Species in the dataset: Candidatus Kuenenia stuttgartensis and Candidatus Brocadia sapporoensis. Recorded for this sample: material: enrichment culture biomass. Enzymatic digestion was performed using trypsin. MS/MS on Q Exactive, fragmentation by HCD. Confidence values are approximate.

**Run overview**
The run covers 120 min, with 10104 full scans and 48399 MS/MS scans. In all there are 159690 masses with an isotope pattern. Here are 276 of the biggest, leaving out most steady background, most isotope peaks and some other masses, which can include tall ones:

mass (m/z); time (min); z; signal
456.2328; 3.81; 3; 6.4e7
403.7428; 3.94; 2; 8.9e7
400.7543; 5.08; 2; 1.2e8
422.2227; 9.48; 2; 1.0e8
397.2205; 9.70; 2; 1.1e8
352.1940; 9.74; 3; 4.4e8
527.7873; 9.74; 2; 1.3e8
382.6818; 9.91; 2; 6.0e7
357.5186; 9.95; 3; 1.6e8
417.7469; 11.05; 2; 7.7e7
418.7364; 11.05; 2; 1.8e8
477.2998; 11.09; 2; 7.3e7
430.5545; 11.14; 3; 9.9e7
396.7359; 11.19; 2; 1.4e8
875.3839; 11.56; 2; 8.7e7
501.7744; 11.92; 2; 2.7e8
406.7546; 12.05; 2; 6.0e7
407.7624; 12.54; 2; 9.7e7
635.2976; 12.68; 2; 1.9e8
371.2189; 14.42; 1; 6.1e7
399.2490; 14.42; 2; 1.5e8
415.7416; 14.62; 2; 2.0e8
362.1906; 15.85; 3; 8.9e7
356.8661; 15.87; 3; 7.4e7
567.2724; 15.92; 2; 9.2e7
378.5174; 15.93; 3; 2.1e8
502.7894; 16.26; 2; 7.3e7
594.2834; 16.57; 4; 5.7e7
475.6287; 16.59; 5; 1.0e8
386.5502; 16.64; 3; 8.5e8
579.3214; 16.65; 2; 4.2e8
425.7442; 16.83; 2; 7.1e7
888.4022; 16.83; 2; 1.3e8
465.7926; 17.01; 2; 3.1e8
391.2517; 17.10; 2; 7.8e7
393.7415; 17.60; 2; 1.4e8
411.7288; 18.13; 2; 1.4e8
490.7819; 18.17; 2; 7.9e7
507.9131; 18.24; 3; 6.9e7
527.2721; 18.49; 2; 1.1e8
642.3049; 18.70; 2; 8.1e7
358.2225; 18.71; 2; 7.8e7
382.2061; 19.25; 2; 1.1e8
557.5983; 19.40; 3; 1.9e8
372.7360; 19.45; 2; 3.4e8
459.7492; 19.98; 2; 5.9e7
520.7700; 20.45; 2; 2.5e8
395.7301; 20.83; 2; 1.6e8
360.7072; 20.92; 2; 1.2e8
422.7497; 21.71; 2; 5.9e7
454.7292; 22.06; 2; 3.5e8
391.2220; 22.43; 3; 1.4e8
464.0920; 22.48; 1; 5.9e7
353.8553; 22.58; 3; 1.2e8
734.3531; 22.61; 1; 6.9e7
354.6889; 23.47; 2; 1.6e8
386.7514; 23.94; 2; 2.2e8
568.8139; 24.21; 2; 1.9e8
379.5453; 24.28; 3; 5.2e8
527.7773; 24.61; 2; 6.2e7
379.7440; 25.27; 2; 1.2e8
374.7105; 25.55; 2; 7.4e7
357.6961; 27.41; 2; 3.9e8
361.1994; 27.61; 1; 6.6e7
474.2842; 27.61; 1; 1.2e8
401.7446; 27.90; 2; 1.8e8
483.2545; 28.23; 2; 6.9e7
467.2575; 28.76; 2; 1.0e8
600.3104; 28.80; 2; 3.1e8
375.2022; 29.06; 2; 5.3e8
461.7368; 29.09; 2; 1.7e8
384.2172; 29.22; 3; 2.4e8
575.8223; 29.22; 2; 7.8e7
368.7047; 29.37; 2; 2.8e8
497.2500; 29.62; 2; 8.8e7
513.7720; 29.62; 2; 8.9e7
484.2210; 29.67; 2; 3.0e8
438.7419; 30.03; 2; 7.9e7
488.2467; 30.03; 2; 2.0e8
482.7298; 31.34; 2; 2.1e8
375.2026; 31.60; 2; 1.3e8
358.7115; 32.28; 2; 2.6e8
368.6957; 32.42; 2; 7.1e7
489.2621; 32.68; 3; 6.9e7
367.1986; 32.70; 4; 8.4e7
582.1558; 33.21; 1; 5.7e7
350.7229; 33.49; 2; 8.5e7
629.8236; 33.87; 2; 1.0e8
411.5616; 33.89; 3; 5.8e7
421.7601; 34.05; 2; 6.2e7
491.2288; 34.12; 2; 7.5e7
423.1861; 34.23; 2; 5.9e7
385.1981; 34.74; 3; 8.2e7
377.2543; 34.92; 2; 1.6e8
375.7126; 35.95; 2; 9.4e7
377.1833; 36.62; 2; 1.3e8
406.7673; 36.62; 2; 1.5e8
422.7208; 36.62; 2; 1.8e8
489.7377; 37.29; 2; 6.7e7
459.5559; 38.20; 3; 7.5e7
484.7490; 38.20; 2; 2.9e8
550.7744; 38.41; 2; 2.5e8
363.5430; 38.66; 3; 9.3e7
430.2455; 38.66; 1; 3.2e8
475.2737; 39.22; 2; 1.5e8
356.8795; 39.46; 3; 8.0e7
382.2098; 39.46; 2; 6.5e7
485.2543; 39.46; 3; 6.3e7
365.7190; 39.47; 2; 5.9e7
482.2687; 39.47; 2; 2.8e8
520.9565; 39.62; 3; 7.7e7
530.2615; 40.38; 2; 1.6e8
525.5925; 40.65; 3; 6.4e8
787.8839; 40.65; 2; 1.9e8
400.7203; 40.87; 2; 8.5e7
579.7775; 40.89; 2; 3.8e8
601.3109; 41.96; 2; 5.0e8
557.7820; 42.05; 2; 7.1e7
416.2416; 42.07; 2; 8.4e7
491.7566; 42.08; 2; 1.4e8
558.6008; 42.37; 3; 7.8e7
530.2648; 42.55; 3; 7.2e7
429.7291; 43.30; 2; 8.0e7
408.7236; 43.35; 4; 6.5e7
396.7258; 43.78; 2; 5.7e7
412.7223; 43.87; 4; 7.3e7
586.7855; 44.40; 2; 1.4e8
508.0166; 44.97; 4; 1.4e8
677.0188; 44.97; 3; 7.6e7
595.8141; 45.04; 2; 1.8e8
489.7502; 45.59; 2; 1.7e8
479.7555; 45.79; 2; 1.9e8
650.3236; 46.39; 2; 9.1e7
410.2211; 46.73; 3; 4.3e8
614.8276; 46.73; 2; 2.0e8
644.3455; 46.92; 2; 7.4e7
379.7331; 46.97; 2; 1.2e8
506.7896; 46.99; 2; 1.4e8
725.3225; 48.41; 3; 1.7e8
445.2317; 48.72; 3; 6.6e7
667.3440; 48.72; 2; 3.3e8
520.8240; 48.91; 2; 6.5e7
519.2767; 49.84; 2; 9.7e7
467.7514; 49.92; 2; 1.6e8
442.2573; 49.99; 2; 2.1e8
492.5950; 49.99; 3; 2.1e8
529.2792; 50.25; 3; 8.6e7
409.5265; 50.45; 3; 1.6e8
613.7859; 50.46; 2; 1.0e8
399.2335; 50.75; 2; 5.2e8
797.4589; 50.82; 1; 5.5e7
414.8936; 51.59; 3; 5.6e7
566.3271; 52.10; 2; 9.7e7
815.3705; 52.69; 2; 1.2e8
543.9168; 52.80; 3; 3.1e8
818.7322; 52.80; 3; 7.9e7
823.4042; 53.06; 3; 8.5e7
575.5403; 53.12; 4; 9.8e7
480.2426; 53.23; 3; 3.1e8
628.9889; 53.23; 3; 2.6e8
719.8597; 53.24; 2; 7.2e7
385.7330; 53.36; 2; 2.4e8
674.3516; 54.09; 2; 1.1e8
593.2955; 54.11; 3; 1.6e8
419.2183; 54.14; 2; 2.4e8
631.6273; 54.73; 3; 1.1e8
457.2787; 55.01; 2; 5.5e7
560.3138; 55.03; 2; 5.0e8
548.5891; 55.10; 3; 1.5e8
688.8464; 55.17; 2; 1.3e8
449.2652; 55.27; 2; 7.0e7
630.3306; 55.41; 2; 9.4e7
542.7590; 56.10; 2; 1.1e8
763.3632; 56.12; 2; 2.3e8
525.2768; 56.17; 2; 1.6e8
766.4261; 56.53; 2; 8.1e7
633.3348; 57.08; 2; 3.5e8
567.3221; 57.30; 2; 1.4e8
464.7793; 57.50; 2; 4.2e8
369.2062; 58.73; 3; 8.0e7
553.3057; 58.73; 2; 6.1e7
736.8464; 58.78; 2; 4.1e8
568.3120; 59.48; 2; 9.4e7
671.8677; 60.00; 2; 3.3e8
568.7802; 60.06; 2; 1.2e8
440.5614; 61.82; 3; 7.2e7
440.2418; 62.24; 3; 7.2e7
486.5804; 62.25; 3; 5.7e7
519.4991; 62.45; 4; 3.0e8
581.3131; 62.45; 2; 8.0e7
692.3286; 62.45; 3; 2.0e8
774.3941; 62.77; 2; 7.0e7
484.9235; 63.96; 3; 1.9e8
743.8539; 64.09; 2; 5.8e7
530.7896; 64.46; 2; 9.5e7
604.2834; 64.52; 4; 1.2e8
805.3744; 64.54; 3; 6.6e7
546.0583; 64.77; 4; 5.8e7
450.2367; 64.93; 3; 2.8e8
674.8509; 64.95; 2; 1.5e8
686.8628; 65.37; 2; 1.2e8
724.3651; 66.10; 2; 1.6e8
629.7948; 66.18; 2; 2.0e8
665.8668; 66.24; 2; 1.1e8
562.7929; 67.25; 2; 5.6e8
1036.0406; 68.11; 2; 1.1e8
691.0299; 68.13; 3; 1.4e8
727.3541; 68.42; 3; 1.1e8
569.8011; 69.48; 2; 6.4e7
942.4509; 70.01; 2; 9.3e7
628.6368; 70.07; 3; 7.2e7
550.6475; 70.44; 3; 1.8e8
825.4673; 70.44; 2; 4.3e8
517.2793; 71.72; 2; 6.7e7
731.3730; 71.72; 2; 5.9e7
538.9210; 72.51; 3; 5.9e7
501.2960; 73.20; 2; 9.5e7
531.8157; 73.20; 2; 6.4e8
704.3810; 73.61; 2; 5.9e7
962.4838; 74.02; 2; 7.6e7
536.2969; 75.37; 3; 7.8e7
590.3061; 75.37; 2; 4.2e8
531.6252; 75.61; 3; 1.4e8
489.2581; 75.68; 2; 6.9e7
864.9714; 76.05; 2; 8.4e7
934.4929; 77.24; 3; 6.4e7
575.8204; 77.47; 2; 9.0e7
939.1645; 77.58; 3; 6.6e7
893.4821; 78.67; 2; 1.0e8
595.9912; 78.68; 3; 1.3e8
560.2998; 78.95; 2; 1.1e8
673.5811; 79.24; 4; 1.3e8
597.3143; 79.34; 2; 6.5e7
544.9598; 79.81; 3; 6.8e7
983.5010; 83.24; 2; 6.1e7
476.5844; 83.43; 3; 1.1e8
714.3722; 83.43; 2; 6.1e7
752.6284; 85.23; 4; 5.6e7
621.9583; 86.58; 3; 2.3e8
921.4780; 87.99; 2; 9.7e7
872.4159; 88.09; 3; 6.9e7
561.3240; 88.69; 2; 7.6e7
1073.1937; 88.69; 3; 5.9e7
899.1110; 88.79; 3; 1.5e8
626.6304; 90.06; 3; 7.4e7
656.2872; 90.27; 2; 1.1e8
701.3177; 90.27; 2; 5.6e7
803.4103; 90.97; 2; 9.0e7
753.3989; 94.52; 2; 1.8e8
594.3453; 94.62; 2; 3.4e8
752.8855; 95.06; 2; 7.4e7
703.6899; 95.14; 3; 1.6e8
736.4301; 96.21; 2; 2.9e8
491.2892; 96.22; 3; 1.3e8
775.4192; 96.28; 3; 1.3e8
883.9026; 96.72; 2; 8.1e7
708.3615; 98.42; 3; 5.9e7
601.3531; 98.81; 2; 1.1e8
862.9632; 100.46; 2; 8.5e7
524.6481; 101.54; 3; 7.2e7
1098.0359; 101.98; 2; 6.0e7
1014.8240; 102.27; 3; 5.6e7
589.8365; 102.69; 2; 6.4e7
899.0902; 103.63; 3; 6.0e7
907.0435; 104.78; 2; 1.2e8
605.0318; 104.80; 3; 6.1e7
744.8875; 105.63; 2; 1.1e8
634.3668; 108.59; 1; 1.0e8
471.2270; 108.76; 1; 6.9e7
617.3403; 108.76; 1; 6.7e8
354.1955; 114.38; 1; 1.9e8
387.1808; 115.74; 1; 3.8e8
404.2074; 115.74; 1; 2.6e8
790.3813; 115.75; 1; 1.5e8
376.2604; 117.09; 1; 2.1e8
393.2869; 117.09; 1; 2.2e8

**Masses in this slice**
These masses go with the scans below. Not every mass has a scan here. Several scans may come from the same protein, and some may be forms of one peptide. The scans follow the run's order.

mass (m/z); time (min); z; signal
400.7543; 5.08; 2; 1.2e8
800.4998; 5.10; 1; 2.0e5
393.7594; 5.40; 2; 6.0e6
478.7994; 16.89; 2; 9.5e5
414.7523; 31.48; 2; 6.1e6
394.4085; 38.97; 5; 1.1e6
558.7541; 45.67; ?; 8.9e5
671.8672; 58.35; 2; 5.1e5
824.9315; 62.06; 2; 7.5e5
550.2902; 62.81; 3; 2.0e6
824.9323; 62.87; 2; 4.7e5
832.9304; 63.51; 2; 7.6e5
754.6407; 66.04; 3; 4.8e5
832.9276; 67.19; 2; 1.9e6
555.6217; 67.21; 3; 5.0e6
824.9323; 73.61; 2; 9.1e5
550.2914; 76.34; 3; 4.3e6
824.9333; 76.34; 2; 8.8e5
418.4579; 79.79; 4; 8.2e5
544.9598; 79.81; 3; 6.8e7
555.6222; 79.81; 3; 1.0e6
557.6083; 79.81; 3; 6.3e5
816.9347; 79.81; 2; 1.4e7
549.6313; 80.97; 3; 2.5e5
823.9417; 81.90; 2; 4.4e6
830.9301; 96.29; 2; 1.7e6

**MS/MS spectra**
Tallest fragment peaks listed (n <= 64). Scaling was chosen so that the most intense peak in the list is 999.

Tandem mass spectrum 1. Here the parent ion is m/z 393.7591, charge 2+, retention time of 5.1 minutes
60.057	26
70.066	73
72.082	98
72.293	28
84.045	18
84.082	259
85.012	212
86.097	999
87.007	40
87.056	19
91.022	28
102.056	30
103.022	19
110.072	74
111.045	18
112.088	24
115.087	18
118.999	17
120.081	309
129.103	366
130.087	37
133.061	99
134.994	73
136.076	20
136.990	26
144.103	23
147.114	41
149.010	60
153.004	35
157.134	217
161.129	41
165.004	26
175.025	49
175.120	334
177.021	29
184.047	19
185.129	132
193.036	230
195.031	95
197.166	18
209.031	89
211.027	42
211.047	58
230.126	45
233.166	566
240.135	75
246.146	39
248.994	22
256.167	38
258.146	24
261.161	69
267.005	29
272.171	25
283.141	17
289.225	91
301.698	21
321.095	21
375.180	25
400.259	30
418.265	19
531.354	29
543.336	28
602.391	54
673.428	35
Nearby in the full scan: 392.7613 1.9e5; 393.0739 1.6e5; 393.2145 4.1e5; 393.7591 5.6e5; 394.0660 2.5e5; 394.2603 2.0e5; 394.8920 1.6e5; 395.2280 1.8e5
Annotated peaks:
  86.097 imm(L/I)
  129.103 y1-H2O
  84.082 imm(K-NH3)
  157.134 a2
  185.129 b2
  289.225 y2
  602.391 y5
  147.114 y1
  256.167 b3
  130.087 y1-NH3
  673.428 y6
  102.056 imm(E)
  400.259 y3-H2O
  531.354 y4
  301.698 y5++
  418.265 y3
  84.045 imm(E-H2O)
Top hit: LAALEK(me)K
Certainty: leaning, 70%
Close rivals: anything else - doubtful, 30%

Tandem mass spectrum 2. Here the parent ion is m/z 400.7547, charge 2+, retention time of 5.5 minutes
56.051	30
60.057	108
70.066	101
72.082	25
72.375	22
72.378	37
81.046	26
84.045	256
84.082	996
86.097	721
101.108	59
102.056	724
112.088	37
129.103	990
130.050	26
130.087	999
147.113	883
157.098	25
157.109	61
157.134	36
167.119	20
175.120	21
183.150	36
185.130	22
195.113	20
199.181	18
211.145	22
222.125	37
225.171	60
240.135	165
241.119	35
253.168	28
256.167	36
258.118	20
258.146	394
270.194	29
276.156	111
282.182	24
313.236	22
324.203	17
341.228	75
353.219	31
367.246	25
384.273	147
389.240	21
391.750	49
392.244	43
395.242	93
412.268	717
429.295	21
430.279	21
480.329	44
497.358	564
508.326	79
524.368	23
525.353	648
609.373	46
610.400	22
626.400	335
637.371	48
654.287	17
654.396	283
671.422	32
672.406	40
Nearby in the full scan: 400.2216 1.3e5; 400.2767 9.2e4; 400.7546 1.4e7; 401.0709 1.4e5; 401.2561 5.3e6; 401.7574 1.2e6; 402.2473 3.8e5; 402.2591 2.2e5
Annotated peaks:
  130.087 y1-NH3
  84.082 imm(K-NH3)
  129.103 y1-H2O
  147.113 y1
  102.056 imm(E)
  86.097 imm(L/I)
  412.268 b4
  525.353 b5
  497.358 a5
  258.146 y2-H2O
  626.400 a6
  654.396 b6
  84.045 imm(E-H2O)
  384.273 a4
  276.156 y2
  395.242 b4-NH3
  508.326 b5-NH3
  341.228 b3
  101.108 imm(K)
  391.750 precursor-H2O++
  637.371 b6-NH3
  392.244 precursor-NH3++
  112.088 imm(R-NH3)
  256.167 int(LAA)
  157.134 int(LA-CO)
  270.194 b2
  253.168 b2-NH3
  313.236 a3
  185.130 int(LA)
  389.240 y3
  324.203 b3-NH3
Top hit: RLAALEK
Certainty: confident, 98%
Close rivals: n/a

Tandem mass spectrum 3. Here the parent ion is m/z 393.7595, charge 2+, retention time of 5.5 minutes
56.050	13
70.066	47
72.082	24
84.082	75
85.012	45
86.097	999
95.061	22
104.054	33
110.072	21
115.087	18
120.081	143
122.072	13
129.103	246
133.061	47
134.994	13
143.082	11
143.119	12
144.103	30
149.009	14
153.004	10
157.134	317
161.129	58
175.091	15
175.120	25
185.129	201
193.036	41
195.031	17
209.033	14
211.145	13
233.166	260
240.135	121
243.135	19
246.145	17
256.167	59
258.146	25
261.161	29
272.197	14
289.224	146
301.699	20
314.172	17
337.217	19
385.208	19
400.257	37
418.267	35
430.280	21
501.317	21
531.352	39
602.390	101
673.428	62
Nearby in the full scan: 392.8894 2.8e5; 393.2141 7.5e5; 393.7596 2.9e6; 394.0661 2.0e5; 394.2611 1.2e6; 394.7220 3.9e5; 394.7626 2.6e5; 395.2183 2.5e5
Annotated peaks:
  86.097 imm(L/I)
  157.134 a2
  185.129 b2
  289.224 y2
  240.135 int(EK-H2O)
  602.390 y5
  84.082 imm(K-NH3)
  673.428 y6
  256.167 b3
  161.129 y1
  531.352 y4
  400.257 y3-H2O
  418.267 y3
  144.103 y1-NH3
  258.146 int(EK)
  301.699 y5++
  243.135 int(LE)
  337.217 y6++
  385.208 int(AALE)
  115.087 int(AA-CO)
  314.172 int(ALE)
  272.197 y2-NH3
  143.119 y1-H2O
  143.082 int(AA)
Top hit: LAALEKK(me)
Certainty: fairly confident, 85%
Close rivals: anything else - doubtful, 15%

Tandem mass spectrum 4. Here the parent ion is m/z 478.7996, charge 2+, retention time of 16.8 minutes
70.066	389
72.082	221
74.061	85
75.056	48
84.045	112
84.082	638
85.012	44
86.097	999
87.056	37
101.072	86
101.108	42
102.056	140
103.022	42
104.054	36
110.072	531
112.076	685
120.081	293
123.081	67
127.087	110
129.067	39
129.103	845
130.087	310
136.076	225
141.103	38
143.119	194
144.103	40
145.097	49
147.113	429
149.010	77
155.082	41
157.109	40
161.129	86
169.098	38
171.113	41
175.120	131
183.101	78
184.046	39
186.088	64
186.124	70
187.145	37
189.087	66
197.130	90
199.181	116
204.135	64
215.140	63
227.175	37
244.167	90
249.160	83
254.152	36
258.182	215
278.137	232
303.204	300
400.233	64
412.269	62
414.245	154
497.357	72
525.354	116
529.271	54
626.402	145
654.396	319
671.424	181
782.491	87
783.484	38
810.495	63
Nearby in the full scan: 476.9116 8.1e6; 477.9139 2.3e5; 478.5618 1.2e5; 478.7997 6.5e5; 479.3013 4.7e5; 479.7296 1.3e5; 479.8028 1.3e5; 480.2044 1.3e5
Against scan 2, the neutral mass is about 156.09 Da heavier. Recurring here: that scan's b4, b5, b6 and y1.
Annotated peaks:
  86.097 imm(L/I)
  129.103 y1-H2O
  84.082 imm(K-NH3)
  147.113 y1
  654.396 b6
  130.087 y1-NH3
  303.204 y2
  626.402 a6
  102.056 imm(E)
  525.354 b5
  84.045 imm(E-H2O)
  782.491 a7
  497.357 a5
  810.495 b7
  412.269 b4
  101.108 imm(K)
Top hit: RLAALEK(fo)K
Certainty: fairly confident, 90%
Close rivals: n/a

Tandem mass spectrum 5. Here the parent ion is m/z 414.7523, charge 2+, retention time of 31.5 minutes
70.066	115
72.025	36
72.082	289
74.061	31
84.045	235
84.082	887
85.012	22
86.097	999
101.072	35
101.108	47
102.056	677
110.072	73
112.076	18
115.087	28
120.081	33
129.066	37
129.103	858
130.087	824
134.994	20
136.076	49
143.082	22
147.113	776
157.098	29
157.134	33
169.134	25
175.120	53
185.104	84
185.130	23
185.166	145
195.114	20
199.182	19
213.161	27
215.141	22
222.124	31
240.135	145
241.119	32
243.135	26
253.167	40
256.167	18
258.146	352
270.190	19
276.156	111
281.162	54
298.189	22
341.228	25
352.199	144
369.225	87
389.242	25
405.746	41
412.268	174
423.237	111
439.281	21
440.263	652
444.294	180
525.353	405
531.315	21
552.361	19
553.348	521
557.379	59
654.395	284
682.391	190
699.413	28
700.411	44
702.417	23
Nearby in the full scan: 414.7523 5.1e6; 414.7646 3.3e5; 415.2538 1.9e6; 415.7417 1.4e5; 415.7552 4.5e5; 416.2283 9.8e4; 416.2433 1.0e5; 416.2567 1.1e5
Relative to scan 2, the neutral mass is about 28.00 Da heavier. Shared peaks include that scan's y1, y2 and y3. Shifted by that mass: scan 2's b2 to 298.189, b3 to 369.225, b4 to 440.263, b5 to 553.348, b6 to 682.391.
Annotated peaks:
  86.097 imm(L/I)
  84.082 imm(K-NH3)
  129.103 y1-H2O
  130.087 y1-NH3
  147.113 y1
  102.056 imm(E)
  440.263 b4
  553.348 b5
  525.353 a5
  258.146 y2-H2O
  654.395 a6
  84.045 imm(E-H2O)
  682.391 b6
  412.268 a4
  352.199 b3-NH3
  276.156 y2
  423.237 b4-NH3
  369.225 b3
  185.104 b1
  281.162 b2-NH3
  101.108 imm(K)
  405.746 precursor-H2O++
  157.134 int(LA-CO)
  115.087 int(AA-CO)
  243.135 int(LE)
  389.242 y3
  341.228 a3
  185.130 int(LA)
  298.189 b2
  143.082 int(AA)
  215.141 int(LE-CO)
  531.315 y5
  270.190 a2
  256.167 int(LAA)
Top hit: (fo)-RLAALEK
Certainty: fairly confident, 85%
Close rivals: anything else - doubtful, 15%

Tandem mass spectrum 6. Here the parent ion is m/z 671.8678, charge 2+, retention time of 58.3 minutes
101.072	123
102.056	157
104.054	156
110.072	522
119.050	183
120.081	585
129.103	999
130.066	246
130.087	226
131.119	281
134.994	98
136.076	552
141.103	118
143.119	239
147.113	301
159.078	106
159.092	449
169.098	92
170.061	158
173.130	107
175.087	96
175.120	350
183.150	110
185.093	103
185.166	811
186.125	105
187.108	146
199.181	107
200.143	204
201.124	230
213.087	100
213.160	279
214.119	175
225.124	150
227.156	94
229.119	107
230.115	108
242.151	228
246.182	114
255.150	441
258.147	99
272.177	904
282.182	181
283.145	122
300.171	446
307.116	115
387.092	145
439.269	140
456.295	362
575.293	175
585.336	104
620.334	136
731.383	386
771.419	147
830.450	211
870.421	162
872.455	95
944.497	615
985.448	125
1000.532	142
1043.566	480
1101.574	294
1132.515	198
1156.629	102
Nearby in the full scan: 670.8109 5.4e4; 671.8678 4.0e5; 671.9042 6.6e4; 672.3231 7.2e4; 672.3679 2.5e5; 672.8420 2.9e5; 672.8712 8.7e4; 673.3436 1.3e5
Annotated peaks:
  272.177 a2
  944.497 y8
  1043.566 y9
  159.092 imm(W)
  300.171 b2
  731.383 y6
  175.120 y1
  830.450 y7
  575.293 y5
  101.072 imm(Q)
Top hit: WLVNVK(fo)QNASR
Certainty: fairly confident, 90%
Close rivals: n/a

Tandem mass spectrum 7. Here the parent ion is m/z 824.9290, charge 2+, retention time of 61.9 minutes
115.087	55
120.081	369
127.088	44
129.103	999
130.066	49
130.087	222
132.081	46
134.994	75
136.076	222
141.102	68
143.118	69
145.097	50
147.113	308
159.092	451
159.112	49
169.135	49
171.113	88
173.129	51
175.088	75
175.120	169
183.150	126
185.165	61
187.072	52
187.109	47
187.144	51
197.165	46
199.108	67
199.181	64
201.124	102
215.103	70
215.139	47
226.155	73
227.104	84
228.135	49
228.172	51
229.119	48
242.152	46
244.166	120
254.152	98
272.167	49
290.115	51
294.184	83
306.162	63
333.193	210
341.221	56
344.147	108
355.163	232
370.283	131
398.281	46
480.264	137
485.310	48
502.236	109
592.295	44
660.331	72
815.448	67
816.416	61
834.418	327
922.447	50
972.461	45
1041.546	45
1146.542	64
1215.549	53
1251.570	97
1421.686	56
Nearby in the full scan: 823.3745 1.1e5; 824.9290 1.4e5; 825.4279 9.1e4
Annotated peaks:
  129.103 y1-H2O
  159.092 imm(W)
  120.081 imm(F)
  834.418 y6
  147.113 y1
  355.163 int(QPE)
  130.087 y1-NH3
  333.193 y2
  480.264 y3
  370.283 a4
  502.236 int(PEQF)
  815.448 b7
  1146.542 y8-H2O
  816.416 precursor-NH3++
  1421.686 y11
  228.172 b2
  485.310 b5
  398.281 b4
  1041.546 b9
Top hit: KVGISW(ox)QPEQFWK
Certainty: leaning, 75%
Close rivals: anything else - doubtful, 25%

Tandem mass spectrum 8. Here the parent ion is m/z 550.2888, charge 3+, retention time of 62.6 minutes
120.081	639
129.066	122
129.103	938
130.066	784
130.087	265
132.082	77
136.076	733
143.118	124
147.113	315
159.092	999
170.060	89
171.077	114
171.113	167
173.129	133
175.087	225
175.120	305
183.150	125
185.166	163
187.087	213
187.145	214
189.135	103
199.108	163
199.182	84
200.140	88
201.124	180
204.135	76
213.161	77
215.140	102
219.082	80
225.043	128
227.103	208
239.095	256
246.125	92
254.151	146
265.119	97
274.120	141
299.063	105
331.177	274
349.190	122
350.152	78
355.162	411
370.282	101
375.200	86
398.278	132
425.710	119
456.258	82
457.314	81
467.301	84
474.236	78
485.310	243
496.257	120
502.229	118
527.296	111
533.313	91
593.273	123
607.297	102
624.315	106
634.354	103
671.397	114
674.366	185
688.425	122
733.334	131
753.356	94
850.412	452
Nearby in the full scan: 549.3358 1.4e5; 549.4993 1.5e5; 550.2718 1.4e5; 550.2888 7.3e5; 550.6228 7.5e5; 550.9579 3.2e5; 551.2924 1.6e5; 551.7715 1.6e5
Annotated peaks:
  159.092 imm(W)
  129.103 y1-H2O
  120.081 imm(F)
  850.412 y6
  355.162 int(QPE)
  147.113 y1
  331.177 y2-H2O
  130.087 y1-NH3
  485.310 b5
  398.278 b4
  349.190 y2
  496.257 y3
  425.710 y6++
  502.229 int(PEQF)
  624.315 y4
  370.282 a4
  753.356 y5
  467.301 b5-H2O
  457.314 a5
Top hit: KVGISWQPEQFW(ox)K
Certainty: fairly confident, 90%
Close rivals: n/a

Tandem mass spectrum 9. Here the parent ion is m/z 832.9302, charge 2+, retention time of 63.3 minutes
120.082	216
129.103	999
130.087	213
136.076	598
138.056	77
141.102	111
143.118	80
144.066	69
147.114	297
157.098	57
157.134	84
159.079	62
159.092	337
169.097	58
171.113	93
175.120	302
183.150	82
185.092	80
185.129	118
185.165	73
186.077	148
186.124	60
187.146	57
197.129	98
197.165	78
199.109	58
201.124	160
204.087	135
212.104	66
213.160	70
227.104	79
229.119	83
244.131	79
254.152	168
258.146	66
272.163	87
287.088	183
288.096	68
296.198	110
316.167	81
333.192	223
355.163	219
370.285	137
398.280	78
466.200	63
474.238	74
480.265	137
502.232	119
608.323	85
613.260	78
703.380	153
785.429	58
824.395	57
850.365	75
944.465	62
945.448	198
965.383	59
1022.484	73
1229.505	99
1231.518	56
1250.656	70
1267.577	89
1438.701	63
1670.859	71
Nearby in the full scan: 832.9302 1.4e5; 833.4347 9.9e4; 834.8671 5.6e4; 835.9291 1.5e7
Annotated peaks:
  129.103 y1-H2O
  159.092 imm(W)
  147.114 y1
  333.192 y2
  355.163 int(QPE)
  120.082 imm(F)
  130.087 y1-NH3
  945.448 y7-NH3
  703.380 b6
  480.265 y3
  370.285 a4
  502.232 int(PEQF)
  1267.577 y9
  608.323 y4
  316.167 y2-NH3
  398.280 b4
  258.146 int(GIS)
  944.465 y7-H2O
Top hit: KVGISW(diox)QPEQFWK
Certainty: fairly confident, 85%
Close rivals: anything else - doubtful, 15%

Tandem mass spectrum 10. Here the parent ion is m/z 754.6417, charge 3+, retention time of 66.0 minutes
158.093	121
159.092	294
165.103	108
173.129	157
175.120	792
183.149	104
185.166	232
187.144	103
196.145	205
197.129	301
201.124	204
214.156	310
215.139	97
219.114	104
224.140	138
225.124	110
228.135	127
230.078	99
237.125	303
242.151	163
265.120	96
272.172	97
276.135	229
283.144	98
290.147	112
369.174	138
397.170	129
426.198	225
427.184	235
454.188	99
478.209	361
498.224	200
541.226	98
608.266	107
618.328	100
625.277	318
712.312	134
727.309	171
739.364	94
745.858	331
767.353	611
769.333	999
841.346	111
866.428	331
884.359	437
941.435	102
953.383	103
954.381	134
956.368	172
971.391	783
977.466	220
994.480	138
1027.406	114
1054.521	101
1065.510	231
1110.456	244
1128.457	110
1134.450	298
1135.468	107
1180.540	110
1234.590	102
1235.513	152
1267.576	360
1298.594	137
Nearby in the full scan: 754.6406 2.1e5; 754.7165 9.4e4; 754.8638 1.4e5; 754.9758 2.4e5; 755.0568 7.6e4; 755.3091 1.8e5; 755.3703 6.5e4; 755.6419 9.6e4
Annotated peaks:
  769.333 y7
  175.120 y1
  971.391 y9
  884.359 y8
  478.209 y4
  625.277 y5
  237.125 int(TY-CO)
  1134.450 y10
  159.092 imm(W)
  1110.456 b11-H2O
  956.368 b9
  727.309 b7
  1235.513 y11
  369.174 a4
  712.312 y6
  397.170 b4
  158.093 y1-NH3
  1027.406 b10
  290.147 y2
  841.346 b8
  1128.457 b11
  953.383 y9-H2O
  454.188 b5
  230.078 int(ND)
  541.226 b6
  265.120 int(TY)
Top hit: GMAHGSWNDATYSDGSFGMDR
Certainty: confident, 99%
Close rivals: n/a
Probable co-eluting peptide: QLSDAQVGEMFQR, charge 2, m/z 754.86; its peaks: b2 242.151, y6 767.353, y7 866.428, y8 994.480, y10 1180.540, y11 1267.576

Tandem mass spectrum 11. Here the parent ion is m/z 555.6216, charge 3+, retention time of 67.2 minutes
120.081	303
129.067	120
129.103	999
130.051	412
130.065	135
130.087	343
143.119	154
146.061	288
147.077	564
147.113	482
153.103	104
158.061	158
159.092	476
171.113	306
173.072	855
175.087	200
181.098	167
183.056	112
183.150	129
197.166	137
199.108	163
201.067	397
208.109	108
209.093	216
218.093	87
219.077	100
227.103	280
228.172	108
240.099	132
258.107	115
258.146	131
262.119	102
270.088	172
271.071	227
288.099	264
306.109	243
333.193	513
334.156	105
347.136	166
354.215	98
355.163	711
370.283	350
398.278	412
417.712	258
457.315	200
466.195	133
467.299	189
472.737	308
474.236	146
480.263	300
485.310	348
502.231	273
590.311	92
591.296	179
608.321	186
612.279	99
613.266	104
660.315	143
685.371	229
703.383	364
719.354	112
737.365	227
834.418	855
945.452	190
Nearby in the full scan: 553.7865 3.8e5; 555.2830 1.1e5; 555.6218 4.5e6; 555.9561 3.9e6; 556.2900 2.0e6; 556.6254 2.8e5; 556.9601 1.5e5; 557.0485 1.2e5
The same neutral mass as scan 9, in a different charge state, but 4 min later. The peaks in common include scan 9's b4, b6, y1, y2, y3 and y4.
Annotated peaks:
  129.103 y1-H2O
  834.418 y6
  355.163 int(QPE)
  333.193 y2
  147.113 y1
  159.092 imm(W)
  398.278 b4
  703.383 b6
  370.283 a4
  485.310 b5
  130.087 y1-NH3
  472.737 y7-H2O++
  120.081 imm(F)
  480.263 y3
  502.231 int(PEQF)
  417.712 y6++
  685.371 b6-H2O
  737.365 y5
  457.315 a5
  945.452 y7-NH3
  467.299 b5-H2O
  608.321 y4
  591.296 y4-NH3
  258.146 int(GIS)
  228.172 b2
  590.311 y4-H2O
Top hit: KVGISW(diox)QPEQFWK
Certainty: fairly confident, 90%
Close rivals: n/a

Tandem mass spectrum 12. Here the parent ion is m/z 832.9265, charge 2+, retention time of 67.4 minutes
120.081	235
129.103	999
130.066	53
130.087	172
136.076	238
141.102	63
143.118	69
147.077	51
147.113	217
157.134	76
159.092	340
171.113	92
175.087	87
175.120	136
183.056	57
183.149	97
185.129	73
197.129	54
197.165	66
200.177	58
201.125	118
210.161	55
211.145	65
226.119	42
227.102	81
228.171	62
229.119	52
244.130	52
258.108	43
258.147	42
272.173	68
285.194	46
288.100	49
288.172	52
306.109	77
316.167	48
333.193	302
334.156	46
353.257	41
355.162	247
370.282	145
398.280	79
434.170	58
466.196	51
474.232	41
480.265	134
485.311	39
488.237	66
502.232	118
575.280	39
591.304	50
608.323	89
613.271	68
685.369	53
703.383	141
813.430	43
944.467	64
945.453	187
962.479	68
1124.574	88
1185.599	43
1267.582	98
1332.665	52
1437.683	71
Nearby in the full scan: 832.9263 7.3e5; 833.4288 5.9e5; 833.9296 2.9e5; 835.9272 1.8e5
The same neutral mass as scan 11, at another charge and at about the same time. Shared peaks include scan 11's b2, b4, b5, b6, y1, y2, y3 and y4.
Annotated peaks:
  129.103 y1-H2O
  159.092 imm(W)
  333.193 y2
  355.162 int(QPE)
  120.081 imm(F)
  147.113 y1
  945.453 y7-NH3
  130.087 y1-NH3
  370.282 a4
  703.383 b6
  480.265 y3
  502.232 int(PEQF)
  201.125 int(IS)
  1267.582 y9
  171.113 int(GI)
  608.323 y4
  227.102 int(PE)
  398.280 b4
  306.109 int(SW(diox))
  1437.683 y11
  143.118 int(GI-CO)
  962.479 y7
  211.145 b2-NH3
  944.467 y7-H2O
  228.171 b2
  434.170 int(SW(diox)Q)
  200.177 a2
  210.161 b2-H2O
  685.369 b6-H2O
  1332.665 b11
  288.100 int(SW(diox)-H2O)
  316.167 y2-NH3
  334.156 int(FW)
  285.194 b3
  1185.599 b10
  258.108 int(EQ)
  813.430 b7-H2O
  226.119 int(QP)
  258.147 int(GIS)
  485.311 b5
Top hit: KVGISW(diox)QPEQFWK
Certainty: fairly confident, 90%
Close rivals: n/a

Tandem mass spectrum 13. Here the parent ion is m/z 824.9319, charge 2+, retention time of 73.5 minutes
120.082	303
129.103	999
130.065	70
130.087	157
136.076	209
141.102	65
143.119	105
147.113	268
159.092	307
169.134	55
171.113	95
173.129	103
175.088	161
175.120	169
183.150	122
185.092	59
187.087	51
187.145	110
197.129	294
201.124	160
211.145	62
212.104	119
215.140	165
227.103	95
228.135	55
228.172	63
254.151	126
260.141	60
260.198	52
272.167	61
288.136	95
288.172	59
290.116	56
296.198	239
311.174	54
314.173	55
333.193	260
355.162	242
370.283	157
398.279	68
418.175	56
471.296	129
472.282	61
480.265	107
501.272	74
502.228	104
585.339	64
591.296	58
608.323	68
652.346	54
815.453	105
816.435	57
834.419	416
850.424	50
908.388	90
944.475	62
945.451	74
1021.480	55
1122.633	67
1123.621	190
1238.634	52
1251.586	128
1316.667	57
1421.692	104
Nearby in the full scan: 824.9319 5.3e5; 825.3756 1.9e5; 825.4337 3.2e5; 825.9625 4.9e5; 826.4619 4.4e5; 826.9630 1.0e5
Against scan 12, the neutral mass is about 15.99 Da lighter. Shared peaks include scan 12's b2, b4, y1, y2, y3 and y4. Moved by the same mass: scan 12's b11 to 1316.667, y9 to 1251.586, y11 to 1421.692.
Annotated peaks:
  129.103 y1-H2O
  834.419 y6
  159.092 imm(W)
  120.082 imm(F)
  147.113 y1
  333.193 y2
  355.162 int(QPE)
  370.283 a4
  130.087 y1-NH3
  1251.586 y9
  480.265 y3
  815.453 b7
  1421.692 y11
  502.228 int(PEQF)
  945.451 y7-NH3
  398.279 b4
  608.323 y4
  228.172 b2
  944.475 y7-H2O
  211.145 b2-NH3
  591.296 y4-NH3
  1316.667 b11
  418.175 int(SW(ox)Q)
Top hit: KVGISW(ox)QPEQFWK
Certainty: leaning, 75%
Close rivals: anything else - doubtful, 25%

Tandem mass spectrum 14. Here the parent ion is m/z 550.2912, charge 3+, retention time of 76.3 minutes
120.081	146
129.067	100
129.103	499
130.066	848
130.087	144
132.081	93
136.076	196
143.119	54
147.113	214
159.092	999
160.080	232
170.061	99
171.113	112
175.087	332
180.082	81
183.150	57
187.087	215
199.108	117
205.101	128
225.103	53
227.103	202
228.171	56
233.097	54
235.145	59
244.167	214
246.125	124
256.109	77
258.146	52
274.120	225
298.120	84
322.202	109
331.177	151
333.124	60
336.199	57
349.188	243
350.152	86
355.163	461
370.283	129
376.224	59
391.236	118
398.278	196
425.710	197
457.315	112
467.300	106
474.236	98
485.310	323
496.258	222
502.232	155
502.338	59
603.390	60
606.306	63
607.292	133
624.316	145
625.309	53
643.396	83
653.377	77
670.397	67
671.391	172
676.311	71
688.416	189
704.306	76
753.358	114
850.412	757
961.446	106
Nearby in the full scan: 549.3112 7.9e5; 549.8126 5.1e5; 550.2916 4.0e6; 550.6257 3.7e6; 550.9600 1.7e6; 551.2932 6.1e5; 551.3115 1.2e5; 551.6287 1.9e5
Same precursor as scan 8, but 14 min later. Recurring here: that scan's b5, y1, y2, y3, y4, y5, y6 and y6++.
Annotated peaks:
  159.092 imm(W)
  850.412 y6
  129.103 y1-H2O
  355.163 int(QPE)
  485.310 b5
  349.188 y2
  274.120 int(SW)
  496.258 y3
  147.113 y1
  227.103 int(PE)
  425.710 y6++
  398.278 b4
  671.391 b6
  502.232 int(PEQF)
  331.177 y2-H2O
  120.081 imm(F)
  624.316 y4
  130.087 y1-NH3
  607.292 y4-NH3
  370.283 a4
  246.125 int(SW-CO)
  199.108 int(PE-CO)
  753.358 y5
  171.113 int(GI)
  457.315 a5
  467.300 b5-H2O
  961.446 y7-NH3
  350.152 int(FW(ox))
  643.396 a6
  256.109 int(SW-H2O)
  653.377 b6-H2O
  704.306 int(PEQFW(ox))
  606.306 y4-H2O
  336.199 b6++
  228.171 b2
  143.119 int(GI-CO)
  258.146 int(GIS)
Top hit: KVGISWQPEQFW(ox)K
Certainty: fairly confident, 90%
Close rivals: n/a

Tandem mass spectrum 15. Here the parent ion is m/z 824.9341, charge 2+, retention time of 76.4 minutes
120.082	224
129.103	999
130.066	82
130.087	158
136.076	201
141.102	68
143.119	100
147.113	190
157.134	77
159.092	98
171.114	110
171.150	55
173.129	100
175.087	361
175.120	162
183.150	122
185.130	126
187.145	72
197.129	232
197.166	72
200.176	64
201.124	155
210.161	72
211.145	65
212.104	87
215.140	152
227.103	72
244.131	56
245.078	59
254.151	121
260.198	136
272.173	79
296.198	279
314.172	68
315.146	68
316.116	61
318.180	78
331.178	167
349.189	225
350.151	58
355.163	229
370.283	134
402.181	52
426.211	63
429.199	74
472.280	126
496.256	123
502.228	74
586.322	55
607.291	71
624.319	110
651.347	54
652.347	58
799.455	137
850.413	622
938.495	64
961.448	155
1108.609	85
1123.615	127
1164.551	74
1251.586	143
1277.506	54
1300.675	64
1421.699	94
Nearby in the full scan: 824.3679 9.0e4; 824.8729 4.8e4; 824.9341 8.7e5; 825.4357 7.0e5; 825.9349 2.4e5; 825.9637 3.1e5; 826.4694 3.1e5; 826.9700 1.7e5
The same neutral mass as scan 14, in a different charge state and at about the same time. Shared peaks include scan 14's y1, y2, y3, y4 and y6.
Annotated peaks:
  129.103 y1-H2O
  850.413 y6
  355.163 int(QPE)
  349.189 y2
  120.082 imm(F)
  147.113 y1
  331.178 y2-H2O
  130.087 y1-NH3
  961.448 y7-NH3
  1251.586 y9
  799.455 b7
  496.256 y3
  624.319 y4
  159.092 imm(W)
  1421.699 y11
  1164.551 y8
  502.228 int(PEQF)
  210.161 b2-H2O
  607.291 y4-NH3
  211.145 b2-NH3
  200.176 a2
  1300.675 b11
  402.181 int(SWQ)
Top hit: KVGISWQPEQFW(ox)K
Certainty: fairly confident, 90%
Close rivals: n/a

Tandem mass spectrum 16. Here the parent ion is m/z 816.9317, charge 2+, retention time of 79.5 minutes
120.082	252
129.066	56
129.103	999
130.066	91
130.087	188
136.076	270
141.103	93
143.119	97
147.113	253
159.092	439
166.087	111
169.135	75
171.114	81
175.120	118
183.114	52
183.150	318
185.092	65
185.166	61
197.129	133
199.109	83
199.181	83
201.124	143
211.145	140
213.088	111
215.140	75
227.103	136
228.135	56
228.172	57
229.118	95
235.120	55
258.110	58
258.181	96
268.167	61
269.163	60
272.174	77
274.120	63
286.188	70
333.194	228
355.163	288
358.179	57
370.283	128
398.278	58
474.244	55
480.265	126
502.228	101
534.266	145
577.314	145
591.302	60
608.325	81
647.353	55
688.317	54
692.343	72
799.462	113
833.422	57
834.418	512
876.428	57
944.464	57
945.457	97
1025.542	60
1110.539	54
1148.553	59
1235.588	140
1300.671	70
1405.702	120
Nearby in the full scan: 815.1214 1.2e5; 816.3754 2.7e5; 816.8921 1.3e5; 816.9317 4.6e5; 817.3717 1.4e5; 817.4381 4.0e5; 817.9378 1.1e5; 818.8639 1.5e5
Compared with scan 8, the neutral mass is about 16.00 Da lighter. Recurring here: that scan's b4 and y1. Moved by the same mass: scan 8's y2 to 333.194, y3 to 480.265, y4 to 608.325, y6 to 834.418.
Annotated peaks:
  129.103 y1-H2O
  834.418 y6
  159.092 imm(W)
  355.163 int(QPE)
  147.113 y1
  120.082 imm(F)
  333.194 y2
  130.087 y1-NH3
  577.314 b10++
  1235.588 y9
  211.145 b2-NH3
  370.283 a4
  480.265 y3
  1405.702 y11
  945.457 y7-NH3
  608.325 y4
  1300.671 b11
  268.167 b3-NH3
  591.302 y4-NH3
  1025.542 b9
  1148.553 y8
  398.278 b4
  944.464 y7-H2O
  228.172 b2
  688.317 int(PEQFW)
Top hit: KVGISWQPEQFWK
Certainty: confident, 99%
Close rivals: n/a

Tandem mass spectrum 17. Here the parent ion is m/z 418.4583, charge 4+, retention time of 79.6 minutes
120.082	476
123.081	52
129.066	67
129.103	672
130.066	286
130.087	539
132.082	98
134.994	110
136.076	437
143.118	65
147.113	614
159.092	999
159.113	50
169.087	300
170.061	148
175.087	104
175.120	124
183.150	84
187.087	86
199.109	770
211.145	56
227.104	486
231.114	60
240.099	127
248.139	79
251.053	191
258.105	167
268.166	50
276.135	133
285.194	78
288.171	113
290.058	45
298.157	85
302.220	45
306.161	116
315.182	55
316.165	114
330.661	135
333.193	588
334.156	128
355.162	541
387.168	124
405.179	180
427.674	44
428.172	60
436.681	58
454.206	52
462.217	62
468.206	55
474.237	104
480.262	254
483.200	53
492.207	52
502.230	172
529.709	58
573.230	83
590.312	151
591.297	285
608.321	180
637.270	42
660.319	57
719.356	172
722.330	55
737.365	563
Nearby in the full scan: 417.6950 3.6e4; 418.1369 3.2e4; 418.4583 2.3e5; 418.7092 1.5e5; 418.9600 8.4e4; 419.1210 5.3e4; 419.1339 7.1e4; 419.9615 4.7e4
Compared with scan 16, this peptide measures about 37.96 Da heavier. Shared peaks include scan 16's y1, y2, y3 and y4.
Annotated peaks:
  159.092 imm(W)
  129.103 y1-H2O
  147.113 y1
  333.193 y2
  130.087 y1-NH3
  120.082 imm(F)
  591.297 y4-NH3
  480.262 y3
  608.321 y4
  590.312 y4-H2O
  316.165 y2-NH3
  285.194 b3
  462.217 int(QFW)
  428.172 y6-NH3++
  436.681 y6++
  211.145 b2-NH3
  315.182 y2-H2O
  722.330 y11++
  492.207 y7-NH3++
  268.166 b3-NH3
  637.270 y9++
Top hit: KVGISWQPEQFWK, carrying a calcium ion in place of two protons (+37.947 Da) at an undetermined site
Certainty: fairly confident, 90%
Close rivals: n/a

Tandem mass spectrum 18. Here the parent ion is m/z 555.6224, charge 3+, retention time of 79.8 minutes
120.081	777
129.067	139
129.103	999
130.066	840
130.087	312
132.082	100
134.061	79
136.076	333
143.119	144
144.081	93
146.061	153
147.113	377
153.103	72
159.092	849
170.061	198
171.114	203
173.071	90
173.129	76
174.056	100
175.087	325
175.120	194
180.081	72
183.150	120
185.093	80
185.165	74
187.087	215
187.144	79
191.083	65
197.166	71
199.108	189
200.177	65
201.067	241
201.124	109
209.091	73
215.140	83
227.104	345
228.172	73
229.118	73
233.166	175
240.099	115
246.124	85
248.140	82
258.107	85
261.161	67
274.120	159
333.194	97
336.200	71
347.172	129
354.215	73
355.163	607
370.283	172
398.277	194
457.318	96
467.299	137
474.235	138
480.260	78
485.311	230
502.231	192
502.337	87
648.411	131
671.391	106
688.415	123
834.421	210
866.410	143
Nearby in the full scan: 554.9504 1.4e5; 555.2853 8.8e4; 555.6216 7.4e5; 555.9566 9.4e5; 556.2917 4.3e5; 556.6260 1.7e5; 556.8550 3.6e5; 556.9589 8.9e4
Annotated peaks: no ion series assigned
Top hit: unassigned

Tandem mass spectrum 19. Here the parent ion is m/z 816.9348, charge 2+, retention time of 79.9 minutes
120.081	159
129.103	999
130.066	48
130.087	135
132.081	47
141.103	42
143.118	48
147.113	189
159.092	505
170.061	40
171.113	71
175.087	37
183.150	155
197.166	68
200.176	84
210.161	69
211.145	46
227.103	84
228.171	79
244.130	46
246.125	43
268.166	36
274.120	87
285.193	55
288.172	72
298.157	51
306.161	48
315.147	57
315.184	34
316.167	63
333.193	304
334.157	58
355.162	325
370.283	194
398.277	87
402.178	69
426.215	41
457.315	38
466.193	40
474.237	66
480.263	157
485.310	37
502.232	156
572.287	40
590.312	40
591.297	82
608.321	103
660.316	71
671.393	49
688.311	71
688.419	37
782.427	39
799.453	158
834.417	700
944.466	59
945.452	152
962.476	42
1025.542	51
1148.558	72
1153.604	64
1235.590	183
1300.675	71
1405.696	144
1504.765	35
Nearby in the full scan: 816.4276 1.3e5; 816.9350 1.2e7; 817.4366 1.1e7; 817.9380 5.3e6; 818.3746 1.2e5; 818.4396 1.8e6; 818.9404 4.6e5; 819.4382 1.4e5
The same precursor as scan 16 and at about the same time. The peaks in common include scan 16's y1, y2, y3, y4, y6, y8, y9 and y11.
Annotated peaks:
  129.103 y1-H2O
  834.417 y6
  159.092 imm(W)
  355.162 int(QPE)
  333.193 y2
  370.283 a4
  147.113 y1
  1235.590 y9
  120.081 imm(F)
  799.453 b7
  480.263 y3
  502.232 int(PEQF)
  945.452 y7-NH3
  1405.696 y11
  130.087 y1-NH3
  608.321 y4
  398.277 b4
  274.120 int(SW)
  200.176 a2
  227.103 int(PE)
  591.297 y4-NH3
  228.171 b2
  1148.558 y8
  688.311 int(PEQFW)
  1300.675 b11
  171.113 int(GI)
  210.161 b2-H2O
  402.178 int(SWQ)
  1153.604 b10
  316.167 y2-NH3
  944.466 y7-H2O
  334.157 int(FW)
  315.147 int(WQ)
  285.193 b3
  1025.542 b9
  671.393 b6
  306.161 int(FW-CO)
  143.118 int(GI-CO)
  211.145 b2-NH3
  246.125 int(SW-CO)
  962.476 y7
  590.312 y4-H2O
  782.427 b7-NH3
  457.315 a5
  485.310 b5
  268.166 b3-NH3
  1504.765 y12
  315.184 y2-H2O
Top hit: KVGISWQPEQFWK
Certainty: confident, 99%
Close rivals: n/a

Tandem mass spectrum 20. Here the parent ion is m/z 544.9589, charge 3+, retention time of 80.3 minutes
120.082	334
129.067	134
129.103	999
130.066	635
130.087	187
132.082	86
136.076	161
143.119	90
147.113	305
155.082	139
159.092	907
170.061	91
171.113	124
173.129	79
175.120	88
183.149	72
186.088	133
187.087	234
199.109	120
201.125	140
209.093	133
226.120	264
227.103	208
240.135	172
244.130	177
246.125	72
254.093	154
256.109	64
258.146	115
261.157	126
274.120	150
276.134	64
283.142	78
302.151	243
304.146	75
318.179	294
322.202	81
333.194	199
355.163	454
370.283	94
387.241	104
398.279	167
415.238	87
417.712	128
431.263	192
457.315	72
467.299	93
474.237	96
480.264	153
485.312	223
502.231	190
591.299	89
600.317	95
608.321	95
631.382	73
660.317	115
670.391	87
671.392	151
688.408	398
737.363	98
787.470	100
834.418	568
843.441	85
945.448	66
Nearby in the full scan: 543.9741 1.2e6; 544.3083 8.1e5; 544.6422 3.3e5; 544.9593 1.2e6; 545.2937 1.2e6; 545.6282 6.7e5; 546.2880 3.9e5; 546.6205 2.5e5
Same neutral mass as scan 19, at another charge and at about the same time. The peaks in common include scan 19's b4, b5, b6, y1, y2, y3, y4 and y6.
Annotated peaks:
  129.103 y1-H2O
  159.092 imm(W)
  834.418 y6
  355.163 int(QPE)
  120.082 imm(F)
  147.113 y1
  485.312 b5
  333.194 y2
  502.231 int(PEQF)
  130.087 y1-NH3
  240.135 int(GIS-H2O)
  398.279 b4
  480.264 y3
  671.392 b6
  417.712 y6++
  258.146 int(GIS)
  737.363 y5
  608.321 y4
  370.283 a4
  467.299 b5-H2O
  591.299 y4-NH3
  457.315 a5
  945.448 y7-NH3
Top hit: KVGISWQPEQFWK
Certainty: confident, 99%
Close rivals: n/a

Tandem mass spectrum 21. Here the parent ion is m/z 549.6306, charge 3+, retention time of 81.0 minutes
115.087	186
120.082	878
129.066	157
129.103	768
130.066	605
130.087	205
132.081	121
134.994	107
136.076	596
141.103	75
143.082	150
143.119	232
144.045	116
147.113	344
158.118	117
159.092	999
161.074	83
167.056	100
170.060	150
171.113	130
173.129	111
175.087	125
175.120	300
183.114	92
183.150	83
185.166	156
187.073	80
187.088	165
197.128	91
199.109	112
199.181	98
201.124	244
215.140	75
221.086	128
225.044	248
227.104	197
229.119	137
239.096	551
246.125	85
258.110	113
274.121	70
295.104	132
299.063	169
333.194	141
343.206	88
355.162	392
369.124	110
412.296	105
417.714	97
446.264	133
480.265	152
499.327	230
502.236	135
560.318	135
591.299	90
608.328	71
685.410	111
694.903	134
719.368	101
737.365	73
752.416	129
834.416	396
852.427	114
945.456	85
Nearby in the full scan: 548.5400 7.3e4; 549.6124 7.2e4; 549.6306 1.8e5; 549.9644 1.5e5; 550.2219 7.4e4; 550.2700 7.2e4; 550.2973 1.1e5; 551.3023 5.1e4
Against scan 19, this peptide measures about 14.01 Da heavier. The peaks in common include scan 19's y1, y2, y3, y4 and y6. Moved by the same mass: scan 19's b4 to 412.296, b5 to 499.327, b6 to 685.410.
Annotated peaks:
  159.092 imm(W)
  120.082 imm(F)
  129.103 y1-H2O
  834.416 y6
  355.162 int(QPE)
  147.113 y1
  499.327 b5
  130.087 y1-NH3
  480.265 y3
  333.194 y2
  502.236 int(PEQF)
  685.410 b6
  412.296 b4
  719.368 y5-H2O
  417.714 y6++
  591.299 y4-NH3
  343.206 b6++
  945.456 y7-NH3
  141.103 b3-H2O++
  737.365 y5
  608.328 y4
Top hit: K(me)VGISWQPEQFWK
Certainty: fairly confident, 85%
Close rivals: anything else - doubtful, 15%

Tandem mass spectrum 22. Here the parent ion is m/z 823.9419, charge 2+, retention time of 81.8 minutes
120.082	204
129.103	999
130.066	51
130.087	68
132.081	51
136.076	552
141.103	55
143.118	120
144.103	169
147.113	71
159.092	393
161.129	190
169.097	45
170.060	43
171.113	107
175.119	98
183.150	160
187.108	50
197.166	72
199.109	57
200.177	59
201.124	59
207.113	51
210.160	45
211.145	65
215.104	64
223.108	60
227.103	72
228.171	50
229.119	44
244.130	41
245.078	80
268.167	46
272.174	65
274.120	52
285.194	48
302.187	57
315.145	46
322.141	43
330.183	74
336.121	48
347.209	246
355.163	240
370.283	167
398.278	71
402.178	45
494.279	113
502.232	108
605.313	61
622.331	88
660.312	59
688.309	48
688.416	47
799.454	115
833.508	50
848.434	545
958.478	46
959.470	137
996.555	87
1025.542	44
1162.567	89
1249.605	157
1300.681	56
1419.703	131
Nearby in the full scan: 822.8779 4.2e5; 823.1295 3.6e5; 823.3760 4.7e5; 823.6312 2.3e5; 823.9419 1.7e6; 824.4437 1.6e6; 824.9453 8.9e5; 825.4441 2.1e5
Annotated peaks: no ion series assigned
Top hit: no confident match

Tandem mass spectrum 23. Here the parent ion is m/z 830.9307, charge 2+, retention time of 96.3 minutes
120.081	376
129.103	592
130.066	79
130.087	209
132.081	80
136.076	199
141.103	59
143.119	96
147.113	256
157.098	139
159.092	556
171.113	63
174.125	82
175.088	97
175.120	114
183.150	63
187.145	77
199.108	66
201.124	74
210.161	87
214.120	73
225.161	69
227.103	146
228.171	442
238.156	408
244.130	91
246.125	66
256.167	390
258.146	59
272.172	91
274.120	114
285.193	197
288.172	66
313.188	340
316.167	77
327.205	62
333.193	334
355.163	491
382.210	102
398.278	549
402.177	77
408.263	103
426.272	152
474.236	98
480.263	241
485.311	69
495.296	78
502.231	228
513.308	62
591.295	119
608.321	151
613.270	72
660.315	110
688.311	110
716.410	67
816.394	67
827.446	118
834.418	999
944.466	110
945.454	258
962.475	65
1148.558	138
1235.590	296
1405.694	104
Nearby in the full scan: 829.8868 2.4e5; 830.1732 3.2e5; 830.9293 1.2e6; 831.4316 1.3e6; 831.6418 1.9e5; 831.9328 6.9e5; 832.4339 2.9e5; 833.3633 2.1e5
Relative to scan 19, the neutral mass is about 27.99 Da heavier. The peaks in common include scan 19's y2, y3, y4, y6, y7, y8, y9 and y11. Moved by the same mass: scan 19's b2 to 256.167, b3 to 313.188, b4 to 426.272, b5 to 513.308, b7 to 827.446.
Annotated peaks:
  834.418 y6
  129.103 a1
  159.092 imm(W)
  398.278 a4
  355.163 int(QPE)
  228.171 a2
  238.156 b2-H2O
  256.167 b2
  120.081 imm(F)
  313.188 b3
  333.193 y2
  1235.590 y9
  945.454 y7-NH3
  147.113 y1
  480.263 y3
  502.231 int(PEQF)
  130.087 y1-NH3
  285.193 a3
  426.272 b4
  608.321 y4
  227.103 int(PE)
  157.098 b1
  1148.558 y8
  827.446 b7
  274.120 int(SW)
  944.466 y7-H2O
  688.311 int(PEQFW)
  1405.694 y11
  408.263 b4-H2O
  143.119 int(GI-CO)
  495.296 b5-H2O
  316.167 y2-NH3
  402.177 int(SWQ)
  201.124 int(IS)
  485.311 a5
  199.108 int(PE-CO)
  246.125 int(SW-CO)
  962.475 y7
  171.113 int(GI)
  513.308 b5
  258.146 int(GIS)
Top hit: (fo)-KVGISWQPEQFWK
Certainty: tentative, 50%
Close rivals: K(fo)VGISWQPEQFWK - doubtful, 35%
Localization is not certain.

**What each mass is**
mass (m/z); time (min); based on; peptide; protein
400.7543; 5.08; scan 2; RLAALEK; kustc0694
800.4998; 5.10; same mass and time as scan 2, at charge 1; RLAALEK; kustc0694
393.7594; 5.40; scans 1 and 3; LAALEKK(me); kustc0694
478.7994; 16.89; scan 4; RLAALEK(fo)K; kustc0694
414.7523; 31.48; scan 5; (fo)-RLAALEK; kustc0694
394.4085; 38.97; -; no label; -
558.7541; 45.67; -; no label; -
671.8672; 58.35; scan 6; WLVNVK(fo)QNASR; kustc0694
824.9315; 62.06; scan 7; KVGISW(ox)QPEQFWK (uncertain); kustc0694, if the peptide is right
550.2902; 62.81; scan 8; KVGISWQPEQFW(ox)K; kustc0694
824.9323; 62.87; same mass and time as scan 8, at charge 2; KVGISWQPEQFW(ox)K; kustc0694
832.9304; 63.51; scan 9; KVGISW(diox)QPEQFWK; kustc0694
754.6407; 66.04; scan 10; GMAHGSWNDATYSDGSFGMDR; kustc0694
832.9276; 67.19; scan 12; KVGISW(diox)QPEQFWK; kustc0694
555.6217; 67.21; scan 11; KVGISW(diox)QPEQFWK; kustc0694
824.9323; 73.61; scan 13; KVGISW(ox)QPEQFWK (uncertain); kustc0694, if the peptide is right
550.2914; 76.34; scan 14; KVGISWQPEQFW(ox)K; kustc0694
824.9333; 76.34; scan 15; KVGISWQPEQFW(ox)K; kustc0694
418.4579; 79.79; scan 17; KVGISWQPEQFWK, carrying a calcium ion in place of two protons (+37.947 Da) at an undetermined site; kustc0694
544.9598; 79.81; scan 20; KVGISWQPEQFWK; kustc0694
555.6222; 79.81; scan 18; no label; -
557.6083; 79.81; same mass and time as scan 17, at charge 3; KVGISWQPEQFWK and a calcium ion in place of two protons (+37.947 Da), position not fixed by the fragments; kustc0694
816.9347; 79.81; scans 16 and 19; KVGISWQPEQFWK; kustc0694
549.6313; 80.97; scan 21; K(me)VGISWQPEQFWK; kustc0694
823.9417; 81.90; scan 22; no label; -
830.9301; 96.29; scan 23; (fo)-KVGISWQPEQFWK (site uncertain); kustc0694

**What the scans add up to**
- Scans 2, 3, 4, 5, 6, 8, 9, 10, 11, 12, 14, 15, 16, 17, 19, 20, 21 and 23: 6 peptides of Hydrazine dehydrogenase (kustc0694, Q1PW30, Kuenenia stuttgartiensis). These scans cover residues 451-482 and 485-504 of its 582 residues. Scans 1, 7 and 13 may belong here too.